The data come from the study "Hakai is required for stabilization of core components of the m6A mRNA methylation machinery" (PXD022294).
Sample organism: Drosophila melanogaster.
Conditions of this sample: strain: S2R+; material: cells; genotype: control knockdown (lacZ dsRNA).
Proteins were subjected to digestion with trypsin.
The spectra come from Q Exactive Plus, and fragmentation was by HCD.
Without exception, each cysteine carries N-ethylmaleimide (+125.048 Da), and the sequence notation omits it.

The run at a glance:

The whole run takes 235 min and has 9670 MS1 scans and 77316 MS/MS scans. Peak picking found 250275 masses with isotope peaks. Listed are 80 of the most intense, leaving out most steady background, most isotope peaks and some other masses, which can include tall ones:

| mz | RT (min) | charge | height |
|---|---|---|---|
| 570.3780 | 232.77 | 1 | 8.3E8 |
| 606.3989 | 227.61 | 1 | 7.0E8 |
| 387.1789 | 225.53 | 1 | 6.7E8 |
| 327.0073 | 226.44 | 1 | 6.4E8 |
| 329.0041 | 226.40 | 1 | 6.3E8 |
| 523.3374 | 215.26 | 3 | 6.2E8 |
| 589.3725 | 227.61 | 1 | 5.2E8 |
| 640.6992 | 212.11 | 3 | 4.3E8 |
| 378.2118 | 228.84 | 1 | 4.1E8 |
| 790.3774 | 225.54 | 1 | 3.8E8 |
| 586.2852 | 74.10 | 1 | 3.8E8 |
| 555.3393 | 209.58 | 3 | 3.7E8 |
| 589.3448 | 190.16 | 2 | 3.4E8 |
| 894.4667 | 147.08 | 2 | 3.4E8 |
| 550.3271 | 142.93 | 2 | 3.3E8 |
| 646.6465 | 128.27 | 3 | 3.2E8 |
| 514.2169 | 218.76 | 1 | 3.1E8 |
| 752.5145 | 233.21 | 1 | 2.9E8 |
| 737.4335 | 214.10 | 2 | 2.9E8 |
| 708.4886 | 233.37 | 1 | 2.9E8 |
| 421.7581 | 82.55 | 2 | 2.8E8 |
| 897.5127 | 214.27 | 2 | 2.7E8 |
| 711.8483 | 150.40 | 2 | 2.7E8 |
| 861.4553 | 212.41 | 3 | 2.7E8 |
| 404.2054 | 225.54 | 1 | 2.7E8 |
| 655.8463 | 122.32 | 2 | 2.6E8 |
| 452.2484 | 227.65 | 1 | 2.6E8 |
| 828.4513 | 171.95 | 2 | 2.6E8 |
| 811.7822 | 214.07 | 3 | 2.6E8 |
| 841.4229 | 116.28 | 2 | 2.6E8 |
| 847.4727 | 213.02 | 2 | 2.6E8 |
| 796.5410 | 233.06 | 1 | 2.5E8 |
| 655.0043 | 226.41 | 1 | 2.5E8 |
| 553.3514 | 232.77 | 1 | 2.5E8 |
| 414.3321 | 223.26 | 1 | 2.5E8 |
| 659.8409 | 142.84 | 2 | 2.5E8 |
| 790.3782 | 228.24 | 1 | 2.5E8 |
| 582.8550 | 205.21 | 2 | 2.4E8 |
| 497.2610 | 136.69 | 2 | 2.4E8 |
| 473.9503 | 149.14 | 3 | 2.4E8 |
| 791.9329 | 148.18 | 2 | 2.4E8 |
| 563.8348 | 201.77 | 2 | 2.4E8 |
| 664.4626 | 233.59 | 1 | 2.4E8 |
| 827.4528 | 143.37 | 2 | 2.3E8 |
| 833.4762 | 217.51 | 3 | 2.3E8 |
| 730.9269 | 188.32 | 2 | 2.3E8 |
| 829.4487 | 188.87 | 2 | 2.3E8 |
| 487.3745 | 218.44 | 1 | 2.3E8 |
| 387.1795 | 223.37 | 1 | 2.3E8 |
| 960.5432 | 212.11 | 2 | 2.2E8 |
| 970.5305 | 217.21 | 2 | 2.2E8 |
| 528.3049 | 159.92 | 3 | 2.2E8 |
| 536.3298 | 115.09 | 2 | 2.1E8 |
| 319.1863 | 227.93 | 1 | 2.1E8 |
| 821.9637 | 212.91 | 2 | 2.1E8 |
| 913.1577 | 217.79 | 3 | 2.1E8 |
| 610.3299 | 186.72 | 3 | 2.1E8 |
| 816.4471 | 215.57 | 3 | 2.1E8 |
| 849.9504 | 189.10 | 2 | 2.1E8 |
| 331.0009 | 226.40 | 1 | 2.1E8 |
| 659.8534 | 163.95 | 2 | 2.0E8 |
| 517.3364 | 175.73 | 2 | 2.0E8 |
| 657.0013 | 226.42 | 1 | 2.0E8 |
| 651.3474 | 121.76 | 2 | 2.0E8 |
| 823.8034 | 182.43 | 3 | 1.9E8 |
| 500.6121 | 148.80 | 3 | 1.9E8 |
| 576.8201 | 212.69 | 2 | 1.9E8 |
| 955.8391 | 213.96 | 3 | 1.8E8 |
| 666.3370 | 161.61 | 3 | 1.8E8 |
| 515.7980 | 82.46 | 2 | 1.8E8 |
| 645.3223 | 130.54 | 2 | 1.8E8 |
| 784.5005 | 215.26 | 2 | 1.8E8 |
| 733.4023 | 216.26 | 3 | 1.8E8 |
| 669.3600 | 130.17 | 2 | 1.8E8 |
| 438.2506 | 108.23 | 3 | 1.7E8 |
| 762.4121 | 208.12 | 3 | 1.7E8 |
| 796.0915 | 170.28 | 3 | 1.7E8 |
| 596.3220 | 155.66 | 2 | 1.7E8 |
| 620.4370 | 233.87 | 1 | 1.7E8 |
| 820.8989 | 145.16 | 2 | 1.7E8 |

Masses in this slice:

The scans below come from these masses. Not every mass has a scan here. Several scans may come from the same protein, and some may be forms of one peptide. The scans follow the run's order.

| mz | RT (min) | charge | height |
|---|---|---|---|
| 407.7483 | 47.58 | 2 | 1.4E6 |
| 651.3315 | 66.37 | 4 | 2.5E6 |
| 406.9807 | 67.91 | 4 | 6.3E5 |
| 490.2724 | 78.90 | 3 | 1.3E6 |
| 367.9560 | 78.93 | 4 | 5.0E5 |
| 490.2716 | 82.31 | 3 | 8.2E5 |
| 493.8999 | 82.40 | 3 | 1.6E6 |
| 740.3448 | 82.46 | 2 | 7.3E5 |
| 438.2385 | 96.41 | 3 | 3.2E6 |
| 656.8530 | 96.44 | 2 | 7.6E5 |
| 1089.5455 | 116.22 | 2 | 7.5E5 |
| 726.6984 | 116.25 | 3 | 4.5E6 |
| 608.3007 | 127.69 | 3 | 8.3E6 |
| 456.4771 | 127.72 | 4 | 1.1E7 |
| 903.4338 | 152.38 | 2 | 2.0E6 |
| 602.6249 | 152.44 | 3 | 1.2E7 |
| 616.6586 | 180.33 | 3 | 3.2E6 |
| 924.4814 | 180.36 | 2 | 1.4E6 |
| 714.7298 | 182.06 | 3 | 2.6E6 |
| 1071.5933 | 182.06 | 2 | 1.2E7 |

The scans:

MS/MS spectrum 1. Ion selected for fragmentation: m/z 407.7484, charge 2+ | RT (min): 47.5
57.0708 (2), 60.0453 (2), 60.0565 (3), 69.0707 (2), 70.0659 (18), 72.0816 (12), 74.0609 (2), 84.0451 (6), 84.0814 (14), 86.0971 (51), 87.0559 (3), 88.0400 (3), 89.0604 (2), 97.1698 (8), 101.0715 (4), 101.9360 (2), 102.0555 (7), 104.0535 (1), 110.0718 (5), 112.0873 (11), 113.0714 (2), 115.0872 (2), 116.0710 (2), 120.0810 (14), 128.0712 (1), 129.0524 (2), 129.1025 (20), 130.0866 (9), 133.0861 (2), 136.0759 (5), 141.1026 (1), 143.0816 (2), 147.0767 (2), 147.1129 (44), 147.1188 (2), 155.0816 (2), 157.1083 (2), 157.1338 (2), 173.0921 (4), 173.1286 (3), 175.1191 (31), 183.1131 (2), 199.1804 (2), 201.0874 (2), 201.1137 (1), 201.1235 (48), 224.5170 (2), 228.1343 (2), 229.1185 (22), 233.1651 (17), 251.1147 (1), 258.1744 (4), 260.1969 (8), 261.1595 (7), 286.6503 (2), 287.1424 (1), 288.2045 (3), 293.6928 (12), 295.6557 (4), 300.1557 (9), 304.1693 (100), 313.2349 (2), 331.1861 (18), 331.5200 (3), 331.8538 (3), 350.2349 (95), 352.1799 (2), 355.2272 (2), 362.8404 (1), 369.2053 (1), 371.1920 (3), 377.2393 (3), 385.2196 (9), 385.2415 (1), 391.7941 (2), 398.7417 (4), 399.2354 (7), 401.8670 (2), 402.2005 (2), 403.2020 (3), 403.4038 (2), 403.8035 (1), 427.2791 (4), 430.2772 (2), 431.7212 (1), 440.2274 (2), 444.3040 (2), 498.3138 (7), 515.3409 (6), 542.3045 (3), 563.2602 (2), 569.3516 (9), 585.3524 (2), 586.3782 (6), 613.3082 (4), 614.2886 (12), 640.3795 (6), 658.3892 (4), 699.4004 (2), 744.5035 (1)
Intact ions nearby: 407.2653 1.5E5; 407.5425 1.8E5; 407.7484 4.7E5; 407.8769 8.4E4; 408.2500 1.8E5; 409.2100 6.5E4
Putative peptide: DLAAIRR (prob. 40%)
From: Karst, isoform E (kst, A8JNJ6), if the peptide is right
Assignments:
L/I immonium	86.0971
a1	88.0400
R-NH3 immonium	112.0873
internal-AA-CO	115.0872
internal-AA	143.0816
y1-H2O	157.1083
y1	175.1191
a2	201.1235
b2	229.1185
y4^2	258.1744
y5^2	293.6928
b3	300.1557
y6^2	350.2349
b4	371.1920
parent-H2O^2	398.7417
parent-NH3^2	399.2354
y3-NH3	427.2791
y3	444.3040
y4-NH3	498.3138
y4	515.3409
y5-NH3	569.3516
y5	586.3782
b6	640.3795

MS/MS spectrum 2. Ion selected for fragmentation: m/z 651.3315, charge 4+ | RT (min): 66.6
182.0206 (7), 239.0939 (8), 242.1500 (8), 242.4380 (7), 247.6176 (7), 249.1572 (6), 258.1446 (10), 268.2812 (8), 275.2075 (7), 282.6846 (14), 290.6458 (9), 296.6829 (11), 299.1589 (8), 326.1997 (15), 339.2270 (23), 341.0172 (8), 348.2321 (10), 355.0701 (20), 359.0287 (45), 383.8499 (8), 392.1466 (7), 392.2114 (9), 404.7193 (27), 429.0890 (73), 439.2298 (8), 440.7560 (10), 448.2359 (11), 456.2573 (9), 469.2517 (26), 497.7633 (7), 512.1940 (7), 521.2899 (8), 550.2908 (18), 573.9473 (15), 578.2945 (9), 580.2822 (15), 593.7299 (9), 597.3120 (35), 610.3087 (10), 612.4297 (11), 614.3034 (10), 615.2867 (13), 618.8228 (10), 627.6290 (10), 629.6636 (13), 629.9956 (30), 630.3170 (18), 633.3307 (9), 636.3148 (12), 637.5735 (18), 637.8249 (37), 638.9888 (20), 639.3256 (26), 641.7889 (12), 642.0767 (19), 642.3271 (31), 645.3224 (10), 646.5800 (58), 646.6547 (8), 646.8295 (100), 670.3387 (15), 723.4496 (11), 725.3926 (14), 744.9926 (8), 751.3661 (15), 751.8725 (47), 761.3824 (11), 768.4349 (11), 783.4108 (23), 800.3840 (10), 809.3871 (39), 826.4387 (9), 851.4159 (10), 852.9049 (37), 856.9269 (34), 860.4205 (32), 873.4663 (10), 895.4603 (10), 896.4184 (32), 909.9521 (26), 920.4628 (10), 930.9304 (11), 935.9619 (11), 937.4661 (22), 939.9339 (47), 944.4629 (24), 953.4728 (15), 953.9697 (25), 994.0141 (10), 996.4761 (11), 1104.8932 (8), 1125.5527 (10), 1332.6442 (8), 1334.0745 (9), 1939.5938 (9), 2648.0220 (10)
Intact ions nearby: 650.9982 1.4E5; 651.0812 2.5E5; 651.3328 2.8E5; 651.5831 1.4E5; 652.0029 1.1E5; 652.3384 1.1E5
Putative peptide: EKRPVLSSSDYGRDEVSVQGHQK at M+1 (prob. 99%)
From: Karst, isoform E (kst, A8JNJ6)
Assignments:
b2	258.1446
y5-NH3^2	290.6458
b5-H2O^2	296.6829
y5^2	299.1589
y7^2	392.2114
y4	469.2517
b10^2	550.2908
b15^3	573.9473
y5-NH3	580.2822
y5	597.3120
y22^4	618.8228
parent-H2O^4	646.5800
parent-NH3^4	646.8295
y12^2	670.3387
b6	723.4496
y13^2	751.8725
y7	783.4108
y14-H2O^2	800.3840
y14^2	809.3871
b15-H2O^2	851.4159
y15^2	852.9049
b15^2	860.4205
y16^2	896.4184
b16^2	909.9521
y17-H2O^2	930.9304
y17^2	939.9339
b17-H2O^2	944.4629
b17^2	953.4728
b17^2 isotope	953.9697
y18^2	996.4761

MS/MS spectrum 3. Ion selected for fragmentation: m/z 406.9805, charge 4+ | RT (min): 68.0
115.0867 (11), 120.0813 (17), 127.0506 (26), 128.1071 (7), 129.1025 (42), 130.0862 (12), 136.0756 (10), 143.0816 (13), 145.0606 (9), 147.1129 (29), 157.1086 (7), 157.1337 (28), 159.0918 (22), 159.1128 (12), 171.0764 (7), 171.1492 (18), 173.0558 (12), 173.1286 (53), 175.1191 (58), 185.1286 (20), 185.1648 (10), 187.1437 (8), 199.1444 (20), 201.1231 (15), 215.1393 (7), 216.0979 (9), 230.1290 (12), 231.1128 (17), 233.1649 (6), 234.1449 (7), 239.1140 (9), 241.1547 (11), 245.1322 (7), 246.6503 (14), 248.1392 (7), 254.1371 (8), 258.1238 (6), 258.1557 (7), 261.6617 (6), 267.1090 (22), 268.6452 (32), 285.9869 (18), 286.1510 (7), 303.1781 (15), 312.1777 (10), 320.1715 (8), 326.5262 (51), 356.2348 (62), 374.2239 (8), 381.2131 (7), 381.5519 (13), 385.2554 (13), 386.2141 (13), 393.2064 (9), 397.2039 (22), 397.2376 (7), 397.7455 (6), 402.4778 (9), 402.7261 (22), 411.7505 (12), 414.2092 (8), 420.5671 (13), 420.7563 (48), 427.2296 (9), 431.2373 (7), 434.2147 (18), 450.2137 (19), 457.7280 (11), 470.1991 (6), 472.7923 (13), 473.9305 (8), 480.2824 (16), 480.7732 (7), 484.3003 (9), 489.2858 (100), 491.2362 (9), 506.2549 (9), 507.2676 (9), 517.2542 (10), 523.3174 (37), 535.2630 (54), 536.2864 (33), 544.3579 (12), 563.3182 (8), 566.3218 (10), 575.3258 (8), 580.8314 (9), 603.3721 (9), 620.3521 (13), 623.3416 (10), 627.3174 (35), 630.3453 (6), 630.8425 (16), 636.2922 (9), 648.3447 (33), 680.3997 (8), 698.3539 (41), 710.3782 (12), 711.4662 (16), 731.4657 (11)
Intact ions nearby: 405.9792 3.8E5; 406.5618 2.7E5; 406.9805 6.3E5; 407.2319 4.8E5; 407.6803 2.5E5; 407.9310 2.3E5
Putative peptide: RYNTLHEPLGIRR (prob. 99%)
From: Karst, isoform E (kst, A8JNJ6)
Assignments:
Y immonium	136.0756
y1-H2O	157.1086
y1	175.1191
b2	320.1715
y8^3	326.5262
y6^2	356.2348
b6^2	393.2064
parent-H2O^4	402.4778
parent-NH3^4	402.7261
y7-H2O^2	411.7505
y7^2	420.7563
b3	434.2147
b7^2	457.7280
y8-H2O^2	480.2824
y8-NH3^2	480.7732
y4-NH3	484.3003
y8^2	489.2858
b8^2	506.2549
a4	507.2676
b4-H2O	517.2542
b4	535.2630
a5	620.3521
b5	648.3447
y6	711.4662

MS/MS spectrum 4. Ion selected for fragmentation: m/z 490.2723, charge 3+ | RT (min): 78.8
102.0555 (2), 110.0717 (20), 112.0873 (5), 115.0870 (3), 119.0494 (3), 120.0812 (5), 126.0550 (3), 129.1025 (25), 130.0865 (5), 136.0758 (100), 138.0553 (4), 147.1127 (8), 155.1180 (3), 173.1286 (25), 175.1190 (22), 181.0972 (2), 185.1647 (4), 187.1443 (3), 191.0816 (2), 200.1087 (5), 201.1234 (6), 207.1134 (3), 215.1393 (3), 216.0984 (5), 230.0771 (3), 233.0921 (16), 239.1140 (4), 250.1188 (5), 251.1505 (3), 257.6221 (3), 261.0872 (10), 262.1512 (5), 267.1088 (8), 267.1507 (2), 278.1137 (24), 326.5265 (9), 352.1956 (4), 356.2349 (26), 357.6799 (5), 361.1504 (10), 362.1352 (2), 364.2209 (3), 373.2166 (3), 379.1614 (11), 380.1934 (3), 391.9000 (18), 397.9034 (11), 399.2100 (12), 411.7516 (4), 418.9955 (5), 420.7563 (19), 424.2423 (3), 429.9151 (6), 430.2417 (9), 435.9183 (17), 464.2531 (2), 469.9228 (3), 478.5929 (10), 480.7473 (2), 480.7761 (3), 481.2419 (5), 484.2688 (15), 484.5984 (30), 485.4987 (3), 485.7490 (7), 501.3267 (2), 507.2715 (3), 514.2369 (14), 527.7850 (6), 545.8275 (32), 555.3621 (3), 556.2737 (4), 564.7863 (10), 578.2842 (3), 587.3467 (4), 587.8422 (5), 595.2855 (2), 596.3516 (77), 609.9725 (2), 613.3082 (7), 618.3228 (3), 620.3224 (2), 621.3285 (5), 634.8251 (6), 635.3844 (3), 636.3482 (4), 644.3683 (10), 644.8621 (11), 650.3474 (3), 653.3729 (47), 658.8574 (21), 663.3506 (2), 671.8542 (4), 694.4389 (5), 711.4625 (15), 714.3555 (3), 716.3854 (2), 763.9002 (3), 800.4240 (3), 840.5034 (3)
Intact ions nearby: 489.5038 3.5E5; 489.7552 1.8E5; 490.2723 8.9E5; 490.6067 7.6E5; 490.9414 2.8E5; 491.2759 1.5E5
Relative to scan 3, the neutral mass is about 156.10 Da lighter. The peaks in common include scan 3's y1, y6, y6^2 and y7^2. Moved by the same mass: scan 3's b3 to 278.1137 (b2 here), b4 to 379.1614 (b3 here).
Putative peptide: YNTLHEPLGIRR (prob. 99%)
From: Karst, isoform E (kst, A8JNJ6)
Assignments:
E immonium	102.0555
H immonium	110.0717
R-NH3 immonium	112.0873
Y immonium	136.0758
y1	175.1190
internal-TL-CO	187.1443
internal-TL	215.1393
internal-NT	216.0984
internal-HE-CO	239.1140
a2	250.1188
internal-LH	251.1505
b2-NH3	261.0872
internal-HE	267.1088
b2	278.1137
internal-TLH	352.1956
y6^2	356.2349
b3-H2O	361.1504
b3-NH3	362.1352
y9^3	364.2209
b3	379.1614
internal-LHE	380.1934
y10^3	397.9034
y7-H2O^2	411.7516
y7^2	420.7563
y11^3	435.9183
y8-NH3^2	480.7761
internal-TLHE	481.2419
parent-H2O^3	484.2688
parent-NH3^3	484.5984
y4	501.3267
y9^2	545.8275
y10-H2O^2	587.3467
y10-NH3^2	587.8422
y10^2	596.3516
y11-H2O^2	644.3683
y11-NH3^2	644.8621
y11^2	653.3729
y6-NH3	694.4389
y6	711.4625
y7	840.5034

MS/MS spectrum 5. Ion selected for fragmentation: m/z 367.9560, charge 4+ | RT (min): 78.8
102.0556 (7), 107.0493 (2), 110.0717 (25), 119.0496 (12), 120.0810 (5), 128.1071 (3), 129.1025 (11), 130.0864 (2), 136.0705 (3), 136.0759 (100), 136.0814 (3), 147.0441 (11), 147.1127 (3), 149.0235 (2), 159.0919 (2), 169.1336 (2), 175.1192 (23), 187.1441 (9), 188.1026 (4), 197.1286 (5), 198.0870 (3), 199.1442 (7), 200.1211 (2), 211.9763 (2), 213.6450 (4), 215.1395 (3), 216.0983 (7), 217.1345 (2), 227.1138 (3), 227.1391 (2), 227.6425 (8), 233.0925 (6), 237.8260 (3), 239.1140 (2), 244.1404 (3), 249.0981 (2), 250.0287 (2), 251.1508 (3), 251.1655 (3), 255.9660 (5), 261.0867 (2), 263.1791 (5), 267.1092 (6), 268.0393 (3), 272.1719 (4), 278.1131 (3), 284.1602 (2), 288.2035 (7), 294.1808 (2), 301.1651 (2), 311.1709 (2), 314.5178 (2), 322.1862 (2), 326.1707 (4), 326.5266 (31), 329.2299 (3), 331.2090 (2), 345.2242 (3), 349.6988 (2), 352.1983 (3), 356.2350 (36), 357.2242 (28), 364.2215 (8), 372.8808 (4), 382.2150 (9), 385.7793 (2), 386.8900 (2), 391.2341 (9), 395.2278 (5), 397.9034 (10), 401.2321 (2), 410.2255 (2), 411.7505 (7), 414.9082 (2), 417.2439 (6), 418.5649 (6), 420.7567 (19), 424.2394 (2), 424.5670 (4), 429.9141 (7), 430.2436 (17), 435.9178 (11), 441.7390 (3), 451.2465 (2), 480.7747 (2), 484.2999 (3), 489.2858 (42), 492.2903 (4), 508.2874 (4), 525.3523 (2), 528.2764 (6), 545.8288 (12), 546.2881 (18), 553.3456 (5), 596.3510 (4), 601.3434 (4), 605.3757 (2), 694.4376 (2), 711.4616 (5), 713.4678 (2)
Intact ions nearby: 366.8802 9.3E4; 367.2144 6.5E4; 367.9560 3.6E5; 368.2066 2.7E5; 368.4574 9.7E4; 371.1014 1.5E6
The same neutral mass as scan 4, at another charge and at about the same time. Recurring here: that scan's y6, y6^2, y7^2, y9^2, y9^3, y10^2, y10^3 and y11^3.
Putative peptide: YNTLHEPLGIRR (prob. 99%)
From: Karst, isoform E (kst, A8JNJ6)
Assignments:
E immonium	102.0556
H immonium	110.0717
Y immonium	136.0759
y1	175.1192
internal-TL-CO	187.1441
internal-NT-CO	188.1026
internal-TL-H2O	197.1286
internal-NT-H2O	198.0870
internal-TL	215.1395
internal-NT	216.0983
y6^3	237.8260
internal-HE-CO	239.1140
internal-HE-H2O	249.0981
internal-LH	251.1508
y4^2	251.1655
b2-NH3	261.0867
internal-HE	267.1092
b2	278.1131
y8^3	326.5266
internal-TLH	352.1983
y6^2	356.2350
y9^3	364.2215
y10^3	397.9034
y7-H2O^2	411.7505
y7^2	420.7567
y11^3	435.9178
y8-NH3^2	480.7747
y4-NH3	484.2999
y8^2	489.2858
y9^2	545.8288
y10^2	596.3510
y6-NH3	694.4376
y6	711.4616
Probable second peptide in the scan: SRIPVEELR, 3+, precursor 366.88. Ions: b2 244.1404, y2 288.2035, b3 357.2242, y3 417.2439, y4 546.2881, b5 553.3456

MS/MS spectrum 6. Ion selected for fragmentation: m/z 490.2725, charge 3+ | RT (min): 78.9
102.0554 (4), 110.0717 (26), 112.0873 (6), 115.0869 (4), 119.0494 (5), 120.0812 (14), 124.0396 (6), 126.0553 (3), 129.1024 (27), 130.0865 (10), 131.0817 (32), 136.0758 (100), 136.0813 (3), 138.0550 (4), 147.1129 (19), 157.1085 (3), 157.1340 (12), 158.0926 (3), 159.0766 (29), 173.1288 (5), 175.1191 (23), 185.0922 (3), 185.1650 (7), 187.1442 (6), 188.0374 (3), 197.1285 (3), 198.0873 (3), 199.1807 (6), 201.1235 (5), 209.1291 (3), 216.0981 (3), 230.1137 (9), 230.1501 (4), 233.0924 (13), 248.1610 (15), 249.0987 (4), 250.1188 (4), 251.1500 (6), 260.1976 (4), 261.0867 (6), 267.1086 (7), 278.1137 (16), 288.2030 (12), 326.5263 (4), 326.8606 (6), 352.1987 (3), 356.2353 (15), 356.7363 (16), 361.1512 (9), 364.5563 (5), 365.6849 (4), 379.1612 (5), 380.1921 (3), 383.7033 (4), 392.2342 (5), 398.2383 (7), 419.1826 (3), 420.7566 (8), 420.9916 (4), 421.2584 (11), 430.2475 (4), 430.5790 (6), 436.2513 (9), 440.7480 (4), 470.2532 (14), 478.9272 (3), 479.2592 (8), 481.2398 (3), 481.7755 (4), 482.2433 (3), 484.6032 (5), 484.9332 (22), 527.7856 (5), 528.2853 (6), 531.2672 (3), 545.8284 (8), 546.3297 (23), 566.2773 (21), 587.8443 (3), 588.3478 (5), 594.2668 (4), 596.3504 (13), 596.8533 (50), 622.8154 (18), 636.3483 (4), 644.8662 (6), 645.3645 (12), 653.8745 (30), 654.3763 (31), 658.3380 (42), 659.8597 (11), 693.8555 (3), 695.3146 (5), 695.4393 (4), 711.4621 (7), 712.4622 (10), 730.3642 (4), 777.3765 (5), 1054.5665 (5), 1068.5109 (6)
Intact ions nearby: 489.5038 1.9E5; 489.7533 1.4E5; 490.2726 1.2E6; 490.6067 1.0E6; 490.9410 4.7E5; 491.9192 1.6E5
The same precursor as scan 4 and at about the same time. Shared peaks include scan 4's b2, b3, y1, y6, y6^2, y7^2, y9^2 and y10^2.
Putative peptide: YNTLHEPLGIRR (prob. 90%)
From: Karst, isoform E (kst, A8JNJ6)
Assignments:
E immonium	102.0554
H immonium	110.0717
R-NH3 immonium	112.0873
Y immonium	136.0758
y1-H2O	157.1085
y1-NH3	158.0926
y1	175.1191
a2	250.1188
b2-NH3	261.0867
b2	278.1137
internal-TLH	352.1987
y6^2	356.2353
b3-H2O	361.1512
b3	379.1612
internal-LHE	380.1921
y7^2	420.7566
internal-TLHE	481.2398
y9^2	545.8284
y10-NH3^2	587.8443
y10^2	596.3504
y11-NH3^2	644.8662
y6	711.4621

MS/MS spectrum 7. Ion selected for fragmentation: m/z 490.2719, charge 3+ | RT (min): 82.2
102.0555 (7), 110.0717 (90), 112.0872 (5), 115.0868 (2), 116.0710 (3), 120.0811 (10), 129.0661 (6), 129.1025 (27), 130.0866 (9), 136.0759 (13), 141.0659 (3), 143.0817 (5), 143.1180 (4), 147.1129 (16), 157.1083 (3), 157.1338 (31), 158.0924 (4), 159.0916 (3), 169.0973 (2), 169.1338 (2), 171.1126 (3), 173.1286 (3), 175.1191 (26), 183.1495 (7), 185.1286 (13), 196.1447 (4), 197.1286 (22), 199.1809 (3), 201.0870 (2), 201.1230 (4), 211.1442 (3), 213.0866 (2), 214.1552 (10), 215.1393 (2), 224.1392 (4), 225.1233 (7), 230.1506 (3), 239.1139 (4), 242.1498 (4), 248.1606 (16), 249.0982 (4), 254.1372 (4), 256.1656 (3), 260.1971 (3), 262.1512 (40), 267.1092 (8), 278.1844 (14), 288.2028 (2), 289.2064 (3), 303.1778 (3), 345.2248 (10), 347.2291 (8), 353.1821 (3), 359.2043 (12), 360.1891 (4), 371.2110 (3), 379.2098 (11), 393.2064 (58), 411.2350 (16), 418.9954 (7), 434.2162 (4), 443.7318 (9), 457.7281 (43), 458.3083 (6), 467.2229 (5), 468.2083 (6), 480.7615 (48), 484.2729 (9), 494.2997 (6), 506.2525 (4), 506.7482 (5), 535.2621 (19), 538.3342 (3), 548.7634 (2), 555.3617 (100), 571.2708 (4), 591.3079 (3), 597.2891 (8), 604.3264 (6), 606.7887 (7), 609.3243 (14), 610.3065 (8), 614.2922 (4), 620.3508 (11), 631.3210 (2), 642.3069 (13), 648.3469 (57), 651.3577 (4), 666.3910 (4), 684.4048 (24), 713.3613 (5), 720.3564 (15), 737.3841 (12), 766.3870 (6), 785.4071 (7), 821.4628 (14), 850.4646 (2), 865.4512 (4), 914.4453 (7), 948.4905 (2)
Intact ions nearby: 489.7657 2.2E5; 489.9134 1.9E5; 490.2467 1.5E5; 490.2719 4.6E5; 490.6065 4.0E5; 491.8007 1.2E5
Against scan 3, the neutral mass is about 156.10 Da lighter. The peaks in common include scan 3's b3, b4, b5, b6^2, b7^2, b8^2 and y1. Shifted by that mass, divided by the ion's charge: that scan's y6 to 555.3617 (y5 here), y6^2 to 278.1844 (y5^2 here), y8^2 to 411.2350 (y7^2 here).
Putative peptide: RYNTLHEPLGIR (prob. 99%)
From: Karst, isoform E (kst, A8JNJ6)
Assignments:
E immonium	102.0555
H immonium	110.0717
R-NH3 immonium	112.0872
Y immonium	136.0759
internal-LG-CO	143.1180
y1-H2O	157.1083
y1-NH3	158.0924
internal-LG	171.1126
y1	175.1191
internal-PL-CO	183.1495
internal-TL-H2O	197.1286
internal-PL	211.1442
internal-TL	215.1393
internal-HE-CO	239.1139
internal-HE-H2O	249.0982
internal-HE	267.1092
y5^2	278.1844
y2	288.2028
y3	345.2248
b6^2	393.2064
y7^2	411.2350
b3	434.2162
b7^2	457.7281
y4	458.3083
parent-H2O^3	484.2729
b8^2	506.2525
b4	535.2621
y5-NH3	538.3342
y5	555.3617
b10^2	591.3079
a5	620.3508
b5-NH3	631.3210
b5	648.3469
y6-H2O	666.3910
y6	684.4048
b6	785.4071
y7	821.4628
b7	914.4453

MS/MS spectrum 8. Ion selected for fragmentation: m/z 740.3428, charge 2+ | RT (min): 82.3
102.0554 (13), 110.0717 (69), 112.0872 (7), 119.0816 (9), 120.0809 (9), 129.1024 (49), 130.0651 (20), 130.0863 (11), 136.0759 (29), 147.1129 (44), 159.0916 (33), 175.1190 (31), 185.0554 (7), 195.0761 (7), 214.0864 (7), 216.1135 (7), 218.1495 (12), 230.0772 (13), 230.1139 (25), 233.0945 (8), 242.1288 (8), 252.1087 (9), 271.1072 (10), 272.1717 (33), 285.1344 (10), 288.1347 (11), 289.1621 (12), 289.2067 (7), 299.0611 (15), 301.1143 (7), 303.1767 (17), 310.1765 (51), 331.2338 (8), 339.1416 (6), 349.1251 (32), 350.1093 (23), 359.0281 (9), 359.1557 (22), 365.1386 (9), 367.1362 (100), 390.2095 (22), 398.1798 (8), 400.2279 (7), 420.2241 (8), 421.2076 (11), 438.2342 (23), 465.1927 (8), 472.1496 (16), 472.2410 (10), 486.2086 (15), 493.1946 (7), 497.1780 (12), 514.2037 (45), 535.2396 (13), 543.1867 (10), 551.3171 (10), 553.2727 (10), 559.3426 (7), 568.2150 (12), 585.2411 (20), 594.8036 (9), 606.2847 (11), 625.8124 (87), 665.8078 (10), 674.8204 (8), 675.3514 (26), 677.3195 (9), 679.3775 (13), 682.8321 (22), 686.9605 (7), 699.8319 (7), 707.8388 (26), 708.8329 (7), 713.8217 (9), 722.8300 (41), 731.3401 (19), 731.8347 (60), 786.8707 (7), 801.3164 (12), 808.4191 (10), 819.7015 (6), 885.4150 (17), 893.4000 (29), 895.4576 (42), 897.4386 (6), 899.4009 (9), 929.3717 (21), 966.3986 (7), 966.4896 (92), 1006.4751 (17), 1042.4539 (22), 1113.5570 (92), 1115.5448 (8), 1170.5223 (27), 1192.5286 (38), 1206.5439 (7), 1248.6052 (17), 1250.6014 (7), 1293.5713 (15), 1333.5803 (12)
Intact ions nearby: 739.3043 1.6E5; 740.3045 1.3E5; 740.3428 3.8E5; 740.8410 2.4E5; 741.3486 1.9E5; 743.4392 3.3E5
Putative peptide: DNHFASEQLQYK (prob. 90%)
From: Karst, isoform E (kst, A8JNJ6)
Assignments:
E immonium	102.0554
H immonium	110.0717
F immonium	120.0809
y1-H2O	129.1024
y1-NH3	130.0863
Y immonium	136.0759
y1	147.1129
b2	230.0772
internal-NH	252.1087
internal-HF	285.1344
y2	310.1765
a3	339.1416
b3-H2O	349.1251
b3-NH3	350.1093
b3	367.1362
y3-H2O	420.2241
y3-NH3	421.2076
y3	438.2342
b8^2	465.1927
a4	486.2086
b4-NH3	497.1780
b4	514.2037
y4	551.3171
b5-NH3	568.2150
b5	585.2411
y10^2	625.8124
y5	679.3775
y11^2	682.8321
parent-H2O^2	731.3401
parent-NH3^2	731.8347
b7	801.3164
y6	808.4191
y7	895.4576
b8	929.3717
y8	966.4896
b9	1042.4539
y9	1113.5570
b10	1170.5223
b11	1333.5803

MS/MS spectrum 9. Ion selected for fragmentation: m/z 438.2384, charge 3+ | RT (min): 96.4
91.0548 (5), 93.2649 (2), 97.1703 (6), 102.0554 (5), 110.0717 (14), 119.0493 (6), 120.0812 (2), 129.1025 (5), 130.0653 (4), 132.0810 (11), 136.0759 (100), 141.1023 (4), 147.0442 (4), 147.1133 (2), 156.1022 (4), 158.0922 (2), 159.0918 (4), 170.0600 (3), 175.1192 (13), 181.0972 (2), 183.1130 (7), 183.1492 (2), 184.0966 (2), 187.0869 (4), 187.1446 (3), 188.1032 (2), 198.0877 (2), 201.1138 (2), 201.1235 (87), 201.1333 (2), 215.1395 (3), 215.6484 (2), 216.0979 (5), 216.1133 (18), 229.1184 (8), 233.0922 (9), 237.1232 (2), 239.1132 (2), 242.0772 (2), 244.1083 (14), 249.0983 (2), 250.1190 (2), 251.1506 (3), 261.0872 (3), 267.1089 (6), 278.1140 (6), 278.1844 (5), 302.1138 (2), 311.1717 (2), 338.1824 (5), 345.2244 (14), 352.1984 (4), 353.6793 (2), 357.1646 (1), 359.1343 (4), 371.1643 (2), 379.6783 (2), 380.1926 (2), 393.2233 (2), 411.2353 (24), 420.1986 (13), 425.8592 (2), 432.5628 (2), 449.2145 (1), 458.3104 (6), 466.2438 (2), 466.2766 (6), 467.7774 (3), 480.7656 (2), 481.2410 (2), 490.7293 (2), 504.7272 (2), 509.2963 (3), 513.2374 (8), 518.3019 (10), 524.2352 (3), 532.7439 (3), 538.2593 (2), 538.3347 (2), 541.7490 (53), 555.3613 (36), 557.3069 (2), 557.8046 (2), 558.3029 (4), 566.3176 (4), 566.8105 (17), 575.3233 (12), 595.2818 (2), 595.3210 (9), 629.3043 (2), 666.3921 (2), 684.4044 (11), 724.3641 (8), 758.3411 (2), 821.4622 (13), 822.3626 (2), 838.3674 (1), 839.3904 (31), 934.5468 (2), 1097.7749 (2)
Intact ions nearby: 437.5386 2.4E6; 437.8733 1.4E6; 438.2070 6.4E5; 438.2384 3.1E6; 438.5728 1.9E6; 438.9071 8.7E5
Against scan 7, the neutral mass is about 156.10 Da lighter. Shared peaks include scan 7's y1, y3, y4, y5, y5^2, y6, y7 and y7^2. Shifted by that mass, divided by the ion's charge: scan 7's b3 to 278.1140 (b2 here), b6 to 629.3043 (b5 here), b7 to 758.3411 (b6 here), b7^2 to 379.6783 (b6^2 here).
Putative peptide: YNTLHEPLGIR (prob. 99%)
From: Karst, isoform E (kst, A8JNJ6)
Assignments:
E immonium	102.0554
H immonium	110.0717
Y immonium	136.0759
y1-NH3	158.0922
y1	175.1192
internal-TL-CO	187.1446
internal-NT-CO	188.1032
internal-NT-H2O	198.0877
internal-TL	215.1395
internal-NT	216.0979
internal-HE-CO	239.1132
internal-HE-H2O	249.0983
a2	250.1190
internal-LH	251.1506
b2-NH3	261.0872
internal-HE	267.1089
b2	278.1140
y5^2	278.1844
y3	345.2244
internal-TLH	352.1984
b6-NH3^2	371.1643
b6^2	379.6783
internal-LHE	380.1926
y7^2	411.2353
parent-NH3^3	432.5628
y4	458.3104
internal-NTLH	466.2438
y8^2	467.7774
internal-TLHE	481.2410
y9-H2O^2	509.2963
y9^2	518.3019
y5-NH3	538.3347
y5	555.3613
y10-H2O^2	566.3176
y10-NH3^2	566.8105
y10^2	575.3233
b5	629.3043
y6-H2O	666.3921
y6	684.4044
b6	758.3411
y7	821.4622
b7-NH3	838.3674
y8	934.5468
Probable second peptide in the scan: DLGWDEEKYR, 3+, precursor 437.54. Ions: b2 229.1184, y2 338.1824, y3 466.2766, y4 595.3210, y5 724.3641, y6 839.3904

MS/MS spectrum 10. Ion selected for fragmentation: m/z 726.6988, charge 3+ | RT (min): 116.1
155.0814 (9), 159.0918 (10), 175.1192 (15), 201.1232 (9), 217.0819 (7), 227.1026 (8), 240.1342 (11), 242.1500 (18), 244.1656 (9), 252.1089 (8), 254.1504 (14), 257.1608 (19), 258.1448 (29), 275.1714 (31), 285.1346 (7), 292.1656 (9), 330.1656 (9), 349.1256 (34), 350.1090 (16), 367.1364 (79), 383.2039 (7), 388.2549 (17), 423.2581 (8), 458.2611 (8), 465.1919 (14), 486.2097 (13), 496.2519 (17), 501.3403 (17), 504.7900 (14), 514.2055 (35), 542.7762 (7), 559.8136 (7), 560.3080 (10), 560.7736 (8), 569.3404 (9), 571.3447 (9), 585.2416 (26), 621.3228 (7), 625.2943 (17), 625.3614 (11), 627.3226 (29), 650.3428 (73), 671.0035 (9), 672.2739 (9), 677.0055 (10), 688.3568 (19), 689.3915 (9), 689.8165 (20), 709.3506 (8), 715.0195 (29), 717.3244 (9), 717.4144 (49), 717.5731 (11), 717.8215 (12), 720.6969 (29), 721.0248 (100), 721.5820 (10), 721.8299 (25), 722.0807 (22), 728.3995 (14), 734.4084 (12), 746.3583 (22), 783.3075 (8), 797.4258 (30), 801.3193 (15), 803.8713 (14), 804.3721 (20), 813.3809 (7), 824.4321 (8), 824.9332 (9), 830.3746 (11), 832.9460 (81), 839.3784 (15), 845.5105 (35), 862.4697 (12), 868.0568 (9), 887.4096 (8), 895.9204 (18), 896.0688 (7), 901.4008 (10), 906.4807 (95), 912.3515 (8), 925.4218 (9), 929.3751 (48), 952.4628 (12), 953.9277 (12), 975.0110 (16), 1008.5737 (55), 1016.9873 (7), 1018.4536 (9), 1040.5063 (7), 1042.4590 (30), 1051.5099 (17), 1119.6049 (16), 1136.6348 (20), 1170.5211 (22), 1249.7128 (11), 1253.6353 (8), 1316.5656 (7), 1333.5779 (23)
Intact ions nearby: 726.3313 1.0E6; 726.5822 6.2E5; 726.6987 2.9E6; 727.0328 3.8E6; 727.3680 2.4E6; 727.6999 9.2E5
Against scan 8, this peptide measures about 698.40 Da heavier. Shared peaks include scan 8's b4, b5, b7, b8, b8^2, b9, b10 and b11. Moved by the same mass, divided by the ion's charge: that scan's y1 to 845.5105 (y7 here), y2 to 1008.5737 (y8 here), y3 to 1136.6348 (y9 here), y4 to 1249.7128 (y10 here), y10^2 to 975.0110 (y16^2 here).
Putative peptide: DNHFASEQLQYKSELLQK (prob. 99%)
From: Karst, isoform E (kst, A8JNJ6)
Assignments:
internal-SE	217.0819
internal-QL	242.1500
internal-NH	252.1089
y2-H2O	257.1608
y2-NH3	258.1448
y2	275.1714
internal-HF	285.1346
internal-YK	292.1656
internal-SEL	330.1656
b3-H2O	349.1256
b3-NH3	350.1090
b3	367.1364
y3	388.2549
y7^2	423.2581
internal-KSEL	458.2611
b8^2	465.1919
a4	486.2097
y4	501.3403
y8^2	504.7900
b4	514.2055
y9-H2O^2	559.8136
y9-NH3^2	560.3080
b5	585.2416
y10^2	625.3614
y16^3	650.3428
b6	672.2739
y17^3	688.3568
y11^2	689.3915
y6	717.4144
parent-H2O^3	720.6969
parent-NH3^3	721.0248
b7-H2O	783.3075
y13^2	797.4258
b7	801.3193
y14-NH3^2	824.4321
y14-NH3^2 isotope	824.9332
b14-H2O^2	830.3746
y14^2	832.9460
b14^2	839.3784
y7	845.5105
b15-NH3^2	887.4096
b15^2	895.9204
y15^2	906.4807
b8-NH3	912.3515
b8	929.3751
b16^2	952.4628
y16^2	975.0110
y8	1008.5737
b9	1042.4590
y9-NH3	1119.6049
y9	1136.6348
b10	1170.5211
y10	1249.7128
b11-NH3	1316.5656
b11	1333.5779

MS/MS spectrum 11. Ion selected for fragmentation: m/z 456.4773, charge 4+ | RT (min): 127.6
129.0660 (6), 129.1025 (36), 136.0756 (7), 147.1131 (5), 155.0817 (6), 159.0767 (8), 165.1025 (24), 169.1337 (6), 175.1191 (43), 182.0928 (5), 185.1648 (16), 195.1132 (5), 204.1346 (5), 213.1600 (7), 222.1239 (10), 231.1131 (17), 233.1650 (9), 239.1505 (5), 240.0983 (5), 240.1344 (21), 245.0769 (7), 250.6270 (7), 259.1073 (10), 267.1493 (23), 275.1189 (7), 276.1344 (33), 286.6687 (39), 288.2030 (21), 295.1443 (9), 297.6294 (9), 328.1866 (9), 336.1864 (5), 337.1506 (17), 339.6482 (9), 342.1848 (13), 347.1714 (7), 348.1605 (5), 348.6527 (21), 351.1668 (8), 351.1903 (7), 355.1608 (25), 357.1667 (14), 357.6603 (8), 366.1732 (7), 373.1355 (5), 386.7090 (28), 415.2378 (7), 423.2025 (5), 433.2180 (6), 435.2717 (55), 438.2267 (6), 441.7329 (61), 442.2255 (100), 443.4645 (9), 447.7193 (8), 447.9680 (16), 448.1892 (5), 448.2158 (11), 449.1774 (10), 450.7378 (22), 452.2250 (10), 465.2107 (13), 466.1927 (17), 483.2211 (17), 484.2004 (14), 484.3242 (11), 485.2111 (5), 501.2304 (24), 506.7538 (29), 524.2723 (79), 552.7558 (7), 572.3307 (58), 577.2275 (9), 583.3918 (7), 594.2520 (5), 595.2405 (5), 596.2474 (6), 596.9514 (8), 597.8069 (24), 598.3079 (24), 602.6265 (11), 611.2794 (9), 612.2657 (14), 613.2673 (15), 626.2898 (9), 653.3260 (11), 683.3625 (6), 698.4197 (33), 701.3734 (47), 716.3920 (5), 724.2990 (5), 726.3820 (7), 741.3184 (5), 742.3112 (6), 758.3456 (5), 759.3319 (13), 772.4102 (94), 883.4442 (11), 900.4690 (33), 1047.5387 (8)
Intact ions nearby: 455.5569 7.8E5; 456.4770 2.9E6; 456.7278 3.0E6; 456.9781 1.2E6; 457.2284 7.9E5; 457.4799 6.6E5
Putative peptide: QKDEQFFQAEHFLR (prob. 99%)
From: Karst, isoform E (kst, A8JNJ6)
Assignments:
y1	175.1191
b2-H2O	239.1505
b2-NH3	240.1344
internal-DE	245.0769
internal-FF-CO	267.1493
internal-QF	276.1344
y4^2	286.6687
y2	288.2030
internal-FF	295.1443
y5-H2O^2	342.1848
internal-FQA	347.1714
y5^2	351.1903
b3-NH3	355.1608
internal-DEQ	373.1355
y6^2	386.7090
internal-QFF	423.2025
y3	435.2717
y7-H2O^2	441.7329
y7-NH3^2	442.2255
y7^2	450.7378
parent-NH3^4	452.2250
b4-H2O	483.2211
b4-NH3	484.2004
internal-AEHF	485.2111
b4	501.2304
y8^2	524.2723
b9-H2O^2	552.7558
y4	572.3307
y9^2	597.8069
y9^2 isotope	598.3079
b5-H2O	611.2794
b5-NH3	612.2657
b10^2	626.2898
y10-NH3^2	653.3260
y5-H2O	683.3625
y5	701.3734
b6-H2O	758.3456
b6-NH3	759.3319
y6	772.4102
y7-NH3	883.4442
y7	900.4690
y8	1047.5387

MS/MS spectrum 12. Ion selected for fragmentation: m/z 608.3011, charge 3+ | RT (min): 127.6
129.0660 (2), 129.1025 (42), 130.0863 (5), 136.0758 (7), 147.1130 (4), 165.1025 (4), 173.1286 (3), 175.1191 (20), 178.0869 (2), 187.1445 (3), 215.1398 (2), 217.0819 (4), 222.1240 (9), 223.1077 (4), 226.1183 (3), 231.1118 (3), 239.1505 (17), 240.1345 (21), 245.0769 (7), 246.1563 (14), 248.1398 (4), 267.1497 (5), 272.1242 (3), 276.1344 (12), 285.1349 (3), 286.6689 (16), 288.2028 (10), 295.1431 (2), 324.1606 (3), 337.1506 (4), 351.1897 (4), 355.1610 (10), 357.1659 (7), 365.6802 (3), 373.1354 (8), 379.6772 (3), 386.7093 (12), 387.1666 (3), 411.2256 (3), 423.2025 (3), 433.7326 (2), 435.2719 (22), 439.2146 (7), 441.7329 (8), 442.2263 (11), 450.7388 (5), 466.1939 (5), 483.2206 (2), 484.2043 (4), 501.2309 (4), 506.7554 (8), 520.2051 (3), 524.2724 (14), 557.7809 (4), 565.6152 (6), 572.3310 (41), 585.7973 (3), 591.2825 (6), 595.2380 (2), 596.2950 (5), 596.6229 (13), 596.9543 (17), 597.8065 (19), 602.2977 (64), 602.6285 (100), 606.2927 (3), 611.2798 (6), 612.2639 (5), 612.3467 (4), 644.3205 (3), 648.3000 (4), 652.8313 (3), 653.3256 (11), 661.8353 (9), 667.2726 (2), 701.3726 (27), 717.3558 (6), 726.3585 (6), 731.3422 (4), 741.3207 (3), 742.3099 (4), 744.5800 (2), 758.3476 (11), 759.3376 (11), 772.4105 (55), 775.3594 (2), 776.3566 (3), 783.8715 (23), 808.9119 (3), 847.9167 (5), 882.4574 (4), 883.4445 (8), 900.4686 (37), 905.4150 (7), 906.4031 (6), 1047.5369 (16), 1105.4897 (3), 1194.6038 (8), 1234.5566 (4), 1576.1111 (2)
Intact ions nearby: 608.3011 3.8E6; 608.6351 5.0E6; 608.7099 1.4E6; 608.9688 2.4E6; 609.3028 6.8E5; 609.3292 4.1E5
The same neutral mass as scan 11, in a different charge state and at about the same time. Shared peaks include that scan's y5^2, y6, y6^2, y7, y7^2, y8, y8^2 and y9^2.
Putative peptide: QKDEQFFQAEHFLR (prob. 99%)
From: Karst, isoform E (kst, A8JNJ6)
Assignments:
y1	175.1191
b3-NH3^2	178.0869
internal-DE-CO	217.0819
b2-H2O	239.1505
b2-NH3	240.1345
internal-DE	245.0769
internal-QF-CO	248.1398
internal-FF-CO	267.1497
internal-QF	276.1344
internal-HF	285.1349
y4^2	286.6689
y2	288.2028
internal-FF	295.1431
y5^2	351.1897
b3-NH3	355.1610
internal-DEQ	373.1354
b6-H2O^2	379.6772
y6^2	386.7093
internal-QFF	423.2025
y3	435.2719
y7-H2O^2	441.7329
y7-NH3^2	442.2263
y7^2	450.7388
b4-H2O	483.2206
b4-NH3	484.2043
b4	501.2309
internal-DEQF	520.2051
y8^2	524.2724
y13^3	565.6152
y4	572.3310
y9^2	597.8065
parent-H2O^3	602.2977
parent-NH3^3	602.6285
b5-H2O	611.2798
b5-NH3	612.2639
y10-H2O^2	652.8313
y10-NH3^2	653.3256
y10^2	661.8353
y5	701.3726
y11-H2O^2	717.3558
y11^2	726.3585
b6-H2O	758.3476
b6-NH3	759.3376
y6	772.4105
y12-NH3^2	775.3594
b6	776.3566
y12^2	783.8715
y13^2	847.9167
y7-H2O	882.4574
y7-NH3	883.4445
y7	900.4686
b7-H2O	905.4150
b7-NH3	906.4031
y8	1047.5369
b9-NH3	1105.4897
y9	1194.6038

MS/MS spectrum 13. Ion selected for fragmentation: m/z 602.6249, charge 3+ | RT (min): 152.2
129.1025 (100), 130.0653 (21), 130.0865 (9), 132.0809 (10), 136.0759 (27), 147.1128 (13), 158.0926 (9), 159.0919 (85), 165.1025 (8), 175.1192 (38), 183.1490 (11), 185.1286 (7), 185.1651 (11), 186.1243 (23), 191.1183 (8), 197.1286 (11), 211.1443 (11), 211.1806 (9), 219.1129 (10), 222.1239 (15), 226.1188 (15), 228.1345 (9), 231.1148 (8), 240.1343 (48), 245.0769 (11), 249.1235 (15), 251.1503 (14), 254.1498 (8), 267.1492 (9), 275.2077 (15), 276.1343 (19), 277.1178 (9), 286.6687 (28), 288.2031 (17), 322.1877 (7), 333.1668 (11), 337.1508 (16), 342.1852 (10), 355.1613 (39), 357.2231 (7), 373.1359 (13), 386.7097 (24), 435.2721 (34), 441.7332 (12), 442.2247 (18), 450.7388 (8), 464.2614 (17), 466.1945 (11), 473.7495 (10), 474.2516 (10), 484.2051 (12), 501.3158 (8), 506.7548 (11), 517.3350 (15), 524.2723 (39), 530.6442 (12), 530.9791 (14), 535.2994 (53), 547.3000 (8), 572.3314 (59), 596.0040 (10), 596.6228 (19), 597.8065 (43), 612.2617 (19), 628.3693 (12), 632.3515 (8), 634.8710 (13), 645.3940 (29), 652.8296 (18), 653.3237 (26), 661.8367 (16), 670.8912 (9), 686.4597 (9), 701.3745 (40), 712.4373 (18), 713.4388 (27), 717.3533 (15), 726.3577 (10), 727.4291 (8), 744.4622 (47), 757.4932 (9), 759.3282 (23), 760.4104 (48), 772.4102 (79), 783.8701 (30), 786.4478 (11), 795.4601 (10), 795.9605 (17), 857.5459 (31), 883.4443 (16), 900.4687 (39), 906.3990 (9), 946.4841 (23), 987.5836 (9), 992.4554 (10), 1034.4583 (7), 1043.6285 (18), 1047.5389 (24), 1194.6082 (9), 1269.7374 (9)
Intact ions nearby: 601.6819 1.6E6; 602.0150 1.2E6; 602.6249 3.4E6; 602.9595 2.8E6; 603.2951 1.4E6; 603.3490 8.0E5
Against scan 11, the neutral mass is about 17.03 Da lighter. Recurring here: that scan's y5, y6, y6^2, y7, y7^2, y8, y8^2 and y9^2. Moved by the same mass: scan 11's b4 to 484.2051.
Putative peptide: [-17.0265]-QKDEQFFQAEHFLR (prob. 99%)
From: Karst, isoform E (kst, A8JNJ6)
Assignments:
y1-NH3	158.0926
y1	175.1192
b2-H2O	222.1239
b2	240.1343
internal-DE	245.0769
internal-QF	276.1343
y4^2	286.6687
y2	288.2031
b3-H2O	337.1508
y5-H2O^2	342.1852
b3	355.1613
internal-DEQ	373.1359
y6^2	386.7097
y3	435.2721
y7-H2O^2	441.7332
y7-NH3^2	442.2247
y7^2	450.7388
b4-H2O	466.1945
b4	484.2051
y8^2	524.2723
y4	572.3314
parent-H2O^3	596.6228
y9^2	597.8065
b5	612.2617
y10-H2O^2	652.8296
y10-NH3^2	653.3237
y10^2	661.8367
y5	701.3745
y11-H2O^2	717.3533
y11^2	726.3577
b6	759.3282
y6	772.4102
y12^2	783.8701
y7-NH3	883.4443
y7	900.4687
b7	906.3990
b8	1034.4583
y8	1047.5389
y9	1194.6082
Probable second peptide in the scan: NVHLAPQWLVQLEKK, 3+, precursor 601.68. Ions: y1 147.1128, y2 275.2077, b4 464.2614, y4 517.3350, b5 535.2994, b6 632.3515, y5 645.3940, y6 744.4622, b7 760.4104, y7 857.5459, b8 946.4841, y8 1043.6285

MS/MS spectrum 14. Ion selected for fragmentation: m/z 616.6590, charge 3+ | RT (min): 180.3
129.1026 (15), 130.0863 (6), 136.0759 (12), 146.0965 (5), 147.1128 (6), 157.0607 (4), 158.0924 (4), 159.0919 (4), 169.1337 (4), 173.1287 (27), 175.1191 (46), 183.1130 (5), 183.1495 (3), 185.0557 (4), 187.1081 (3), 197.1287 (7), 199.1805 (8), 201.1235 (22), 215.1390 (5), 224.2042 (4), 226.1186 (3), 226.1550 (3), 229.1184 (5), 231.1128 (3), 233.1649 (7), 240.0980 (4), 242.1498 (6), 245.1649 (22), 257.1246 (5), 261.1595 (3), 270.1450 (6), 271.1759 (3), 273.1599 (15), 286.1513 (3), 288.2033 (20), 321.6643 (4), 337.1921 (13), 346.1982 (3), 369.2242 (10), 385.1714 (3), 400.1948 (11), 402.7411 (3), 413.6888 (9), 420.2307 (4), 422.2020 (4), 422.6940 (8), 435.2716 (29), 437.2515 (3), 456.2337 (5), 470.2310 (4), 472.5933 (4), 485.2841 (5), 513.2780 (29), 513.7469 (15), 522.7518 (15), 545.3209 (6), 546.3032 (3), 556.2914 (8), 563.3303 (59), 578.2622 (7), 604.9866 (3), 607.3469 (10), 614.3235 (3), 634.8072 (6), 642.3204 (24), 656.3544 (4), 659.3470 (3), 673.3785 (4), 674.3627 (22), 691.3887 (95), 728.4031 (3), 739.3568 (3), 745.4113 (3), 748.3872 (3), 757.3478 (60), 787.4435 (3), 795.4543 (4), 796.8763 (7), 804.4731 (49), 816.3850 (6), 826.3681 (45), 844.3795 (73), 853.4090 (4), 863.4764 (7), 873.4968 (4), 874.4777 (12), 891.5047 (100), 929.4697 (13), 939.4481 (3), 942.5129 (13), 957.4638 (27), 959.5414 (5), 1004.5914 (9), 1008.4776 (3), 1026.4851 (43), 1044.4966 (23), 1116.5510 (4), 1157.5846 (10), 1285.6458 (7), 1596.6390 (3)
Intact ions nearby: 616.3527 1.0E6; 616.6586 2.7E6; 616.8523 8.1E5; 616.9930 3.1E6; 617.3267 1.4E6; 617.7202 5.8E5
Putative peptide: RENLEDSLSLQQFLR (prob. 99%)
From: Karst, isoform E (kst, A8JNJ6)
Assignments:
y1-NH3	158.0924
internal-SL-CO	173.1287
y1	175.1191
internal-SL-H2O	183.1130
internal-SL	201.1235
internal-FL-CO	233.1649
internal-LQ	242.1498
internal-QQ	257.1246
internal-FL	261.1595
y2-NH3	271.1759
b2	286.1513
y2	288.2033
b5^2	321.6643
y5^2	346.1982
b3	400.1948
y6^2	402.7411
b7-H2O^2	413.6888
b7^2	422.6940
y3	435.2716
y7-H2O^2	437.2515
b8-H2O^2	470.2310
a4	485.2841
b4	513.2780
b9-H2O^2	513.7469
b9^2	522.7518
y4-H2O	545.3209
y4	563.3303
a5	614.3235
b11-NH3^2	634.8072
b5	642.3204
y11-H2O^2	659.3470
y5-NH3	674.3627
y5	691.3887
b6	757.3478
y6-NH3	787.4435
y6	804.4731
a7	816.3850
b7-H2O	826.3681
b7	844.3795
y7-H2O	873.4968
y7-NH3	874.4777
y7	891.5047
a8	929.4697
b8-H2O	939.4481
b8	957.4638
y8	1004.5914
b9-H2O	1026.4851
b9	1044.4966
b10	1157.5846
b11	1285.6458

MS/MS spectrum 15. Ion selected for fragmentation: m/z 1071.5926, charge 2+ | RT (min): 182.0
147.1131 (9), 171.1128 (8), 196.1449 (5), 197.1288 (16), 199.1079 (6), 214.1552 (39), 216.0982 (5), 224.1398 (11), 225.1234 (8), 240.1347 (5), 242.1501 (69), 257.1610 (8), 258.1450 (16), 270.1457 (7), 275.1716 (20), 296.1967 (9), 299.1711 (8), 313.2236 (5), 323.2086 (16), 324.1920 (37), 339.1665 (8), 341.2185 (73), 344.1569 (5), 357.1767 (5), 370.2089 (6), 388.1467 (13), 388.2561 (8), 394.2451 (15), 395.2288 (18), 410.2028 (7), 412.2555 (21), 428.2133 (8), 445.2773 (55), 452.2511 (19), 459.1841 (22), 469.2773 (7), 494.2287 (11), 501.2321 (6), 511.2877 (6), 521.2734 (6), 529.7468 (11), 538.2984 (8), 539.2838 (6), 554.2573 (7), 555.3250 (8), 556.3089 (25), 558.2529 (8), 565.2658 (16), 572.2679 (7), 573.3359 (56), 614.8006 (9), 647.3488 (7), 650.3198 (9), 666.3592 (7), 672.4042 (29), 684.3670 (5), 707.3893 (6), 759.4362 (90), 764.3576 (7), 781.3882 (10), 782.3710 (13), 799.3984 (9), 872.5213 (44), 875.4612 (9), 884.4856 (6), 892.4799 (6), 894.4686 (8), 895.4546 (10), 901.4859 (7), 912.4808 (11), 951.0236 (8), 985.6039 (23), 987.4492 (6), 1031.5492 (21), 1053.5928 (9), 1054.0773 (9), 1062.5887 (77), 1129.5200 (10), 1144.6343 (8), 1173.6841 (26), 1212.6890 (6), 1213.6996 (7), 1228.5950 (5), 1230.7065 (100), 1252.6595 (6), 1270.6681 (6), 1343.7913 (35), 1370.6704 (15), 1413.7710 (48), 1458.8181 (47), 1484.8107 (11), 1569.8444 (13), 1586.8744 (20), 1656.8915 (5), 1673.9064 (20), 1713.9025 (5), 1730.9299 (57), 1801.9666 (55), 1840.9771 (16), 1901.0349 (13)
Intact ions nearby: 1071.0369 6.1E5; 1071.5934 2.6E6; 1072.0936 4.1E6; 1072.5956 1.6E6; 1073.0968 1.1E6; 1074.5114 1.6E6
Putative peptide: QLVAGSQDLGTSLLSVQGLQK (prob. 99%)
From: Karst, isoform E (kst, A8JNJ6)
Assignments:
y1	147.1131
internal-VA	171.1128
a2	214.1552
internal-SQ	216.0982
b2-H2O	224.1398
b2-NH3	225.1234
b2	242.1501
y2-H2O	257.1610
y2-NH3	258.1450
y2	275.1716
internal-QGL	299.1711
a3	313.2236
b3-H2O	323.2086
b3-NH3	324.1920
b3	341.2185
internal-AGSQ	344.1569
internal-QDL	357.1767
internal-GSQD	388.1467
y3	388.2561
b4-H2O	394.2451
b4-NH3	395.2288
b4	412.2555
y4	445.2773
b5-NH3	452.2511
b5	469.2773
b6-H2O	538.2984
b6-NH3	539.2838
b6	556.3089
y5	573.3359
b7-H2O	666.3592
y6	672.4042
b7	684.3670
y7	759.4362
b8-H2O	781.3882
b8-NH3	782.3710
b8	799.3984
y8	872.5213
a9	884.4856
y18-H2O^2	892.4799
b9-H2O	894.4686
b9-NH3	895.4546
y18^2	901.4859
b9	912.4808
y19^2	951.0236
y9	985.6039
parent-H2O^2	1062.5887
y11	1173.6841
y12-H2O	1212.6890
y12-H2O isotope	1213.6996
y12	1230.7065
b13-H2O	1252.6595
b13	1270.6681
y13	1343.7913
y14	1458.8181
b16	1569.8444
y15	1586.8744
y16-NH3	1656.8915
y16	1673.9064
y17-NH3	1713.9025
y17	1730.9299
y18	1801.9666
y19	1901.0349

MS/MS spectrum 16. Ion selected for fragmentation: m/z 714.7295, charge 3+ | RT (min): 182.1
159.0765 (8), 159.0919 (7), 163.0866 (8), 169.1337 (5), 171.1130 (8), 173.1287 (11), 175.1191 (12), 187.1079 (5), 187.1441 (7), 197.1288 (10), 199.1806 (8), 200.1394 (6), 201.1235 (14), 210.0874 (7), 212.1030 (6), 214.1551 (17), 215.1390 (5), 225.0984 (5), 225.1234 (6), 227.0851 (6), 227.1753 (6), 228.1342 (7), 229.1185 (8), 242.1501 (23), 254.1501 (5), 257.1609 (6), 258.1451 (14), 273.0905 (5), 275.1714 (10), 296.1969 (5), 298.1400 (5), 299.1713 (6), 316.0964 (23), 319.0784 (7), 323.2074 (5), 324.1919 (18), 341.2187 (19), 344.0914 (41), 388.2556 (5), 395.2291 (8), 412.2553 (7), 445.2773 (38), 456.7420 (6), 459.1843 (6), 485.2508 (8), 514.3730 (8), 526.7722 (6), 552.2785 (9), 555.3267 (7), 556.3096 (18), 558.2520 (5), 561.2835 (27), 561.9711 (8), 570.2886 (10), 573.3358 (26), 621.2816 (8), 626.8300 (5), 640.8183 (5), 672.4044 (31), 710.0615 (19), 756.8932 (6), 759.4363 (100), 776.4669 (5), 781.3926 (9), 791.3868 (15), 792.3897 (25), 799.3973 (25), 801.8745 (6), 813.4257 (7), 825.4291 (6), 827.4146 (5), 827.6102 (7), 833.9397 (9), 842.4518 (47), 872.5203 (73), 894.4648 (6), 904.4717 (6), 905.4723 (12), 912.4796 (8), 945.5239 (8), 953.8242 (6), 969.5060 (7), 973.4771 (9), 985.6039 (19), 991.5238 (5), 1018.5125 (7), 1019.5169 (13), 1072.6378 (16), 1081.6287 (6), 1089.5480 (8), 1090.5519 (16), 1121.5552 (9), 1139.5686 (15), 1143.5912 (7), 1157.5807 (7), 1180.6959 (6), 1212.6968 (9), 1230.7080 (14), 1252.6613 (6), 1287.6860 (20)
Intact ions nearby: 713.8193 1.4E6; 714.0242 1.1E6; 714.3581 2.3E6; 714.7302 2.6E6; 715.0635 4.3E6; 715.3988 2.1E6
The same neutral mass as scan 15, in a different charge state and at about the same time. Shared peaks include that scan's y3, y4, y5, y6, y7, y8, y9 and y12.
Putative peptide: QLVAGSQDLGTSLLSVQGLQK (prob. 99%)
From: Karst, isoform E (kst, A8JNJ6)
Assignments:
internal-GT	159.0765
internal-VA	171.1130
internal-SL-CO	173.1287
internal-SV	187.1079
internal-LL-CO	199.1806
internal-VQ-CO	200.1394
internal-SL	201.1235
a2	214.1551
b2-NH3	225.1234
internal-LL	227.1753
internal-VQ	228.1342
internal-DL	229.1185
b2	242.1501
y2-H2O	257.1609
y2-NH3	258.1451
y2	275.1714
internal-QGL	299.1713
b3-H2O	323.2074
b3-NH3	324.1919
b3	341.2187
y3	388.2556
b4-NH3	395.2291
b4	412.2553
y4	445.2773
b6	556.3096
y5	573.3358
y6	672.4044
y7	759.4363
b8	799.3973
y8	872.5203
b9-H2O	894.4648
b9	912.4796
b10	969.5060
y9	985.6039
y10	1072.6378
b12-H2O	1139.5686
b12	1157.5807
y12-H2O	1212.6968
y12	1230.7080
b13-H2O	1252.6613

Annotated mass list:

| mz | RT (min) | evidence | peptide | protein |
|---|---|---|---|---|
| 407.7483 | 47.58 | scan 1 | DLAAIRR (only a guess) | kst, if the peptide is right |
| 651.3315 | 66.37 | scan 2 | EKRPVLSSSDYGRDEVSVQGHQK at M+1 | kst |
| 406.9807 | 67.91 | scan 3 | RYNTLHEPLGIRR | kst |
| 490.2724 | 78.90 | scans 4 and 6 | YNTLHEPLGIRR | kst |
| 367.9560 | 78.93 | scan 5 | YNTLHEPLGIRR | kst |
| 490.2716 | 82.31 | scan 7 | RYNTLHEPLGIR | kst |
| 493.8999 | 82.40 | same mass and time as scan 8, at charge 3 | DNHFASEQLQYK | kst |
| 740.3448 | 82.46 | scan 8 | DNHFASEQLQYK | kst |
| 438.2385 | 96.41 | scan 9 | YNTLHEPLGIR | kst |
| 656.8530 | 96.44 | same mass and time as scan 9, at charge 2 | YNTLHEPLGIR | kst |
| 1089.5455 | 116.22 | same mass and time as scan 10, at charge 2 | DNHFASEQLQYKSELLQK | kst |
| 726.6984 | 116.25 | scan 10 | DNHFASEQLQYKSELLQK | kst |
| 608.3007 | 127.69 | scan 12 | QKDEQFFQAEHFLR | kst |
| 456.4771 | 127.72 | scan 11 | QKDEQFFQAEHFLR | kst |
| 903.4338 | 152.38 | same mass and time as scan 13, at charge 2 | [-17.0265]-QKDEQFFQAEHFLR | kst |
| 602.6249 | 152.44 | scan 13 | [-17.0265]-QKDEQFFQAEHFLR | kst |
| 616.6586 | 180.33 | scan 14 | RENLEDSLSLQQFLR | kst |
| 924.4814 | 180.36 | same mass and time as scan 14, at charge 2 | RENLEDSLSLQQFLR | kst |
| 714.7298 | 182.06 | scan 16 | QLVAGSQDLGTSLLSVQGLQK | kst |
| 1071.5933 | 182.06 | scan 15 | QLVAGSQDLGTSLLSVQGLQK | kst |

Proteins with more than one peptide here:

- Scans 2, 3, 4, 5, 6, 7, 8, 9, 10, 11, 12, 13, 14, 15 and 16: 10 peptides of Karst, isoform E (kst, A8JNJ6). These scans cover residues 2995-3008, 3021-3047, 3060-3080, 3109-3126 and 3164-3186 of its 4337 residues. Scan 1 may belong here too.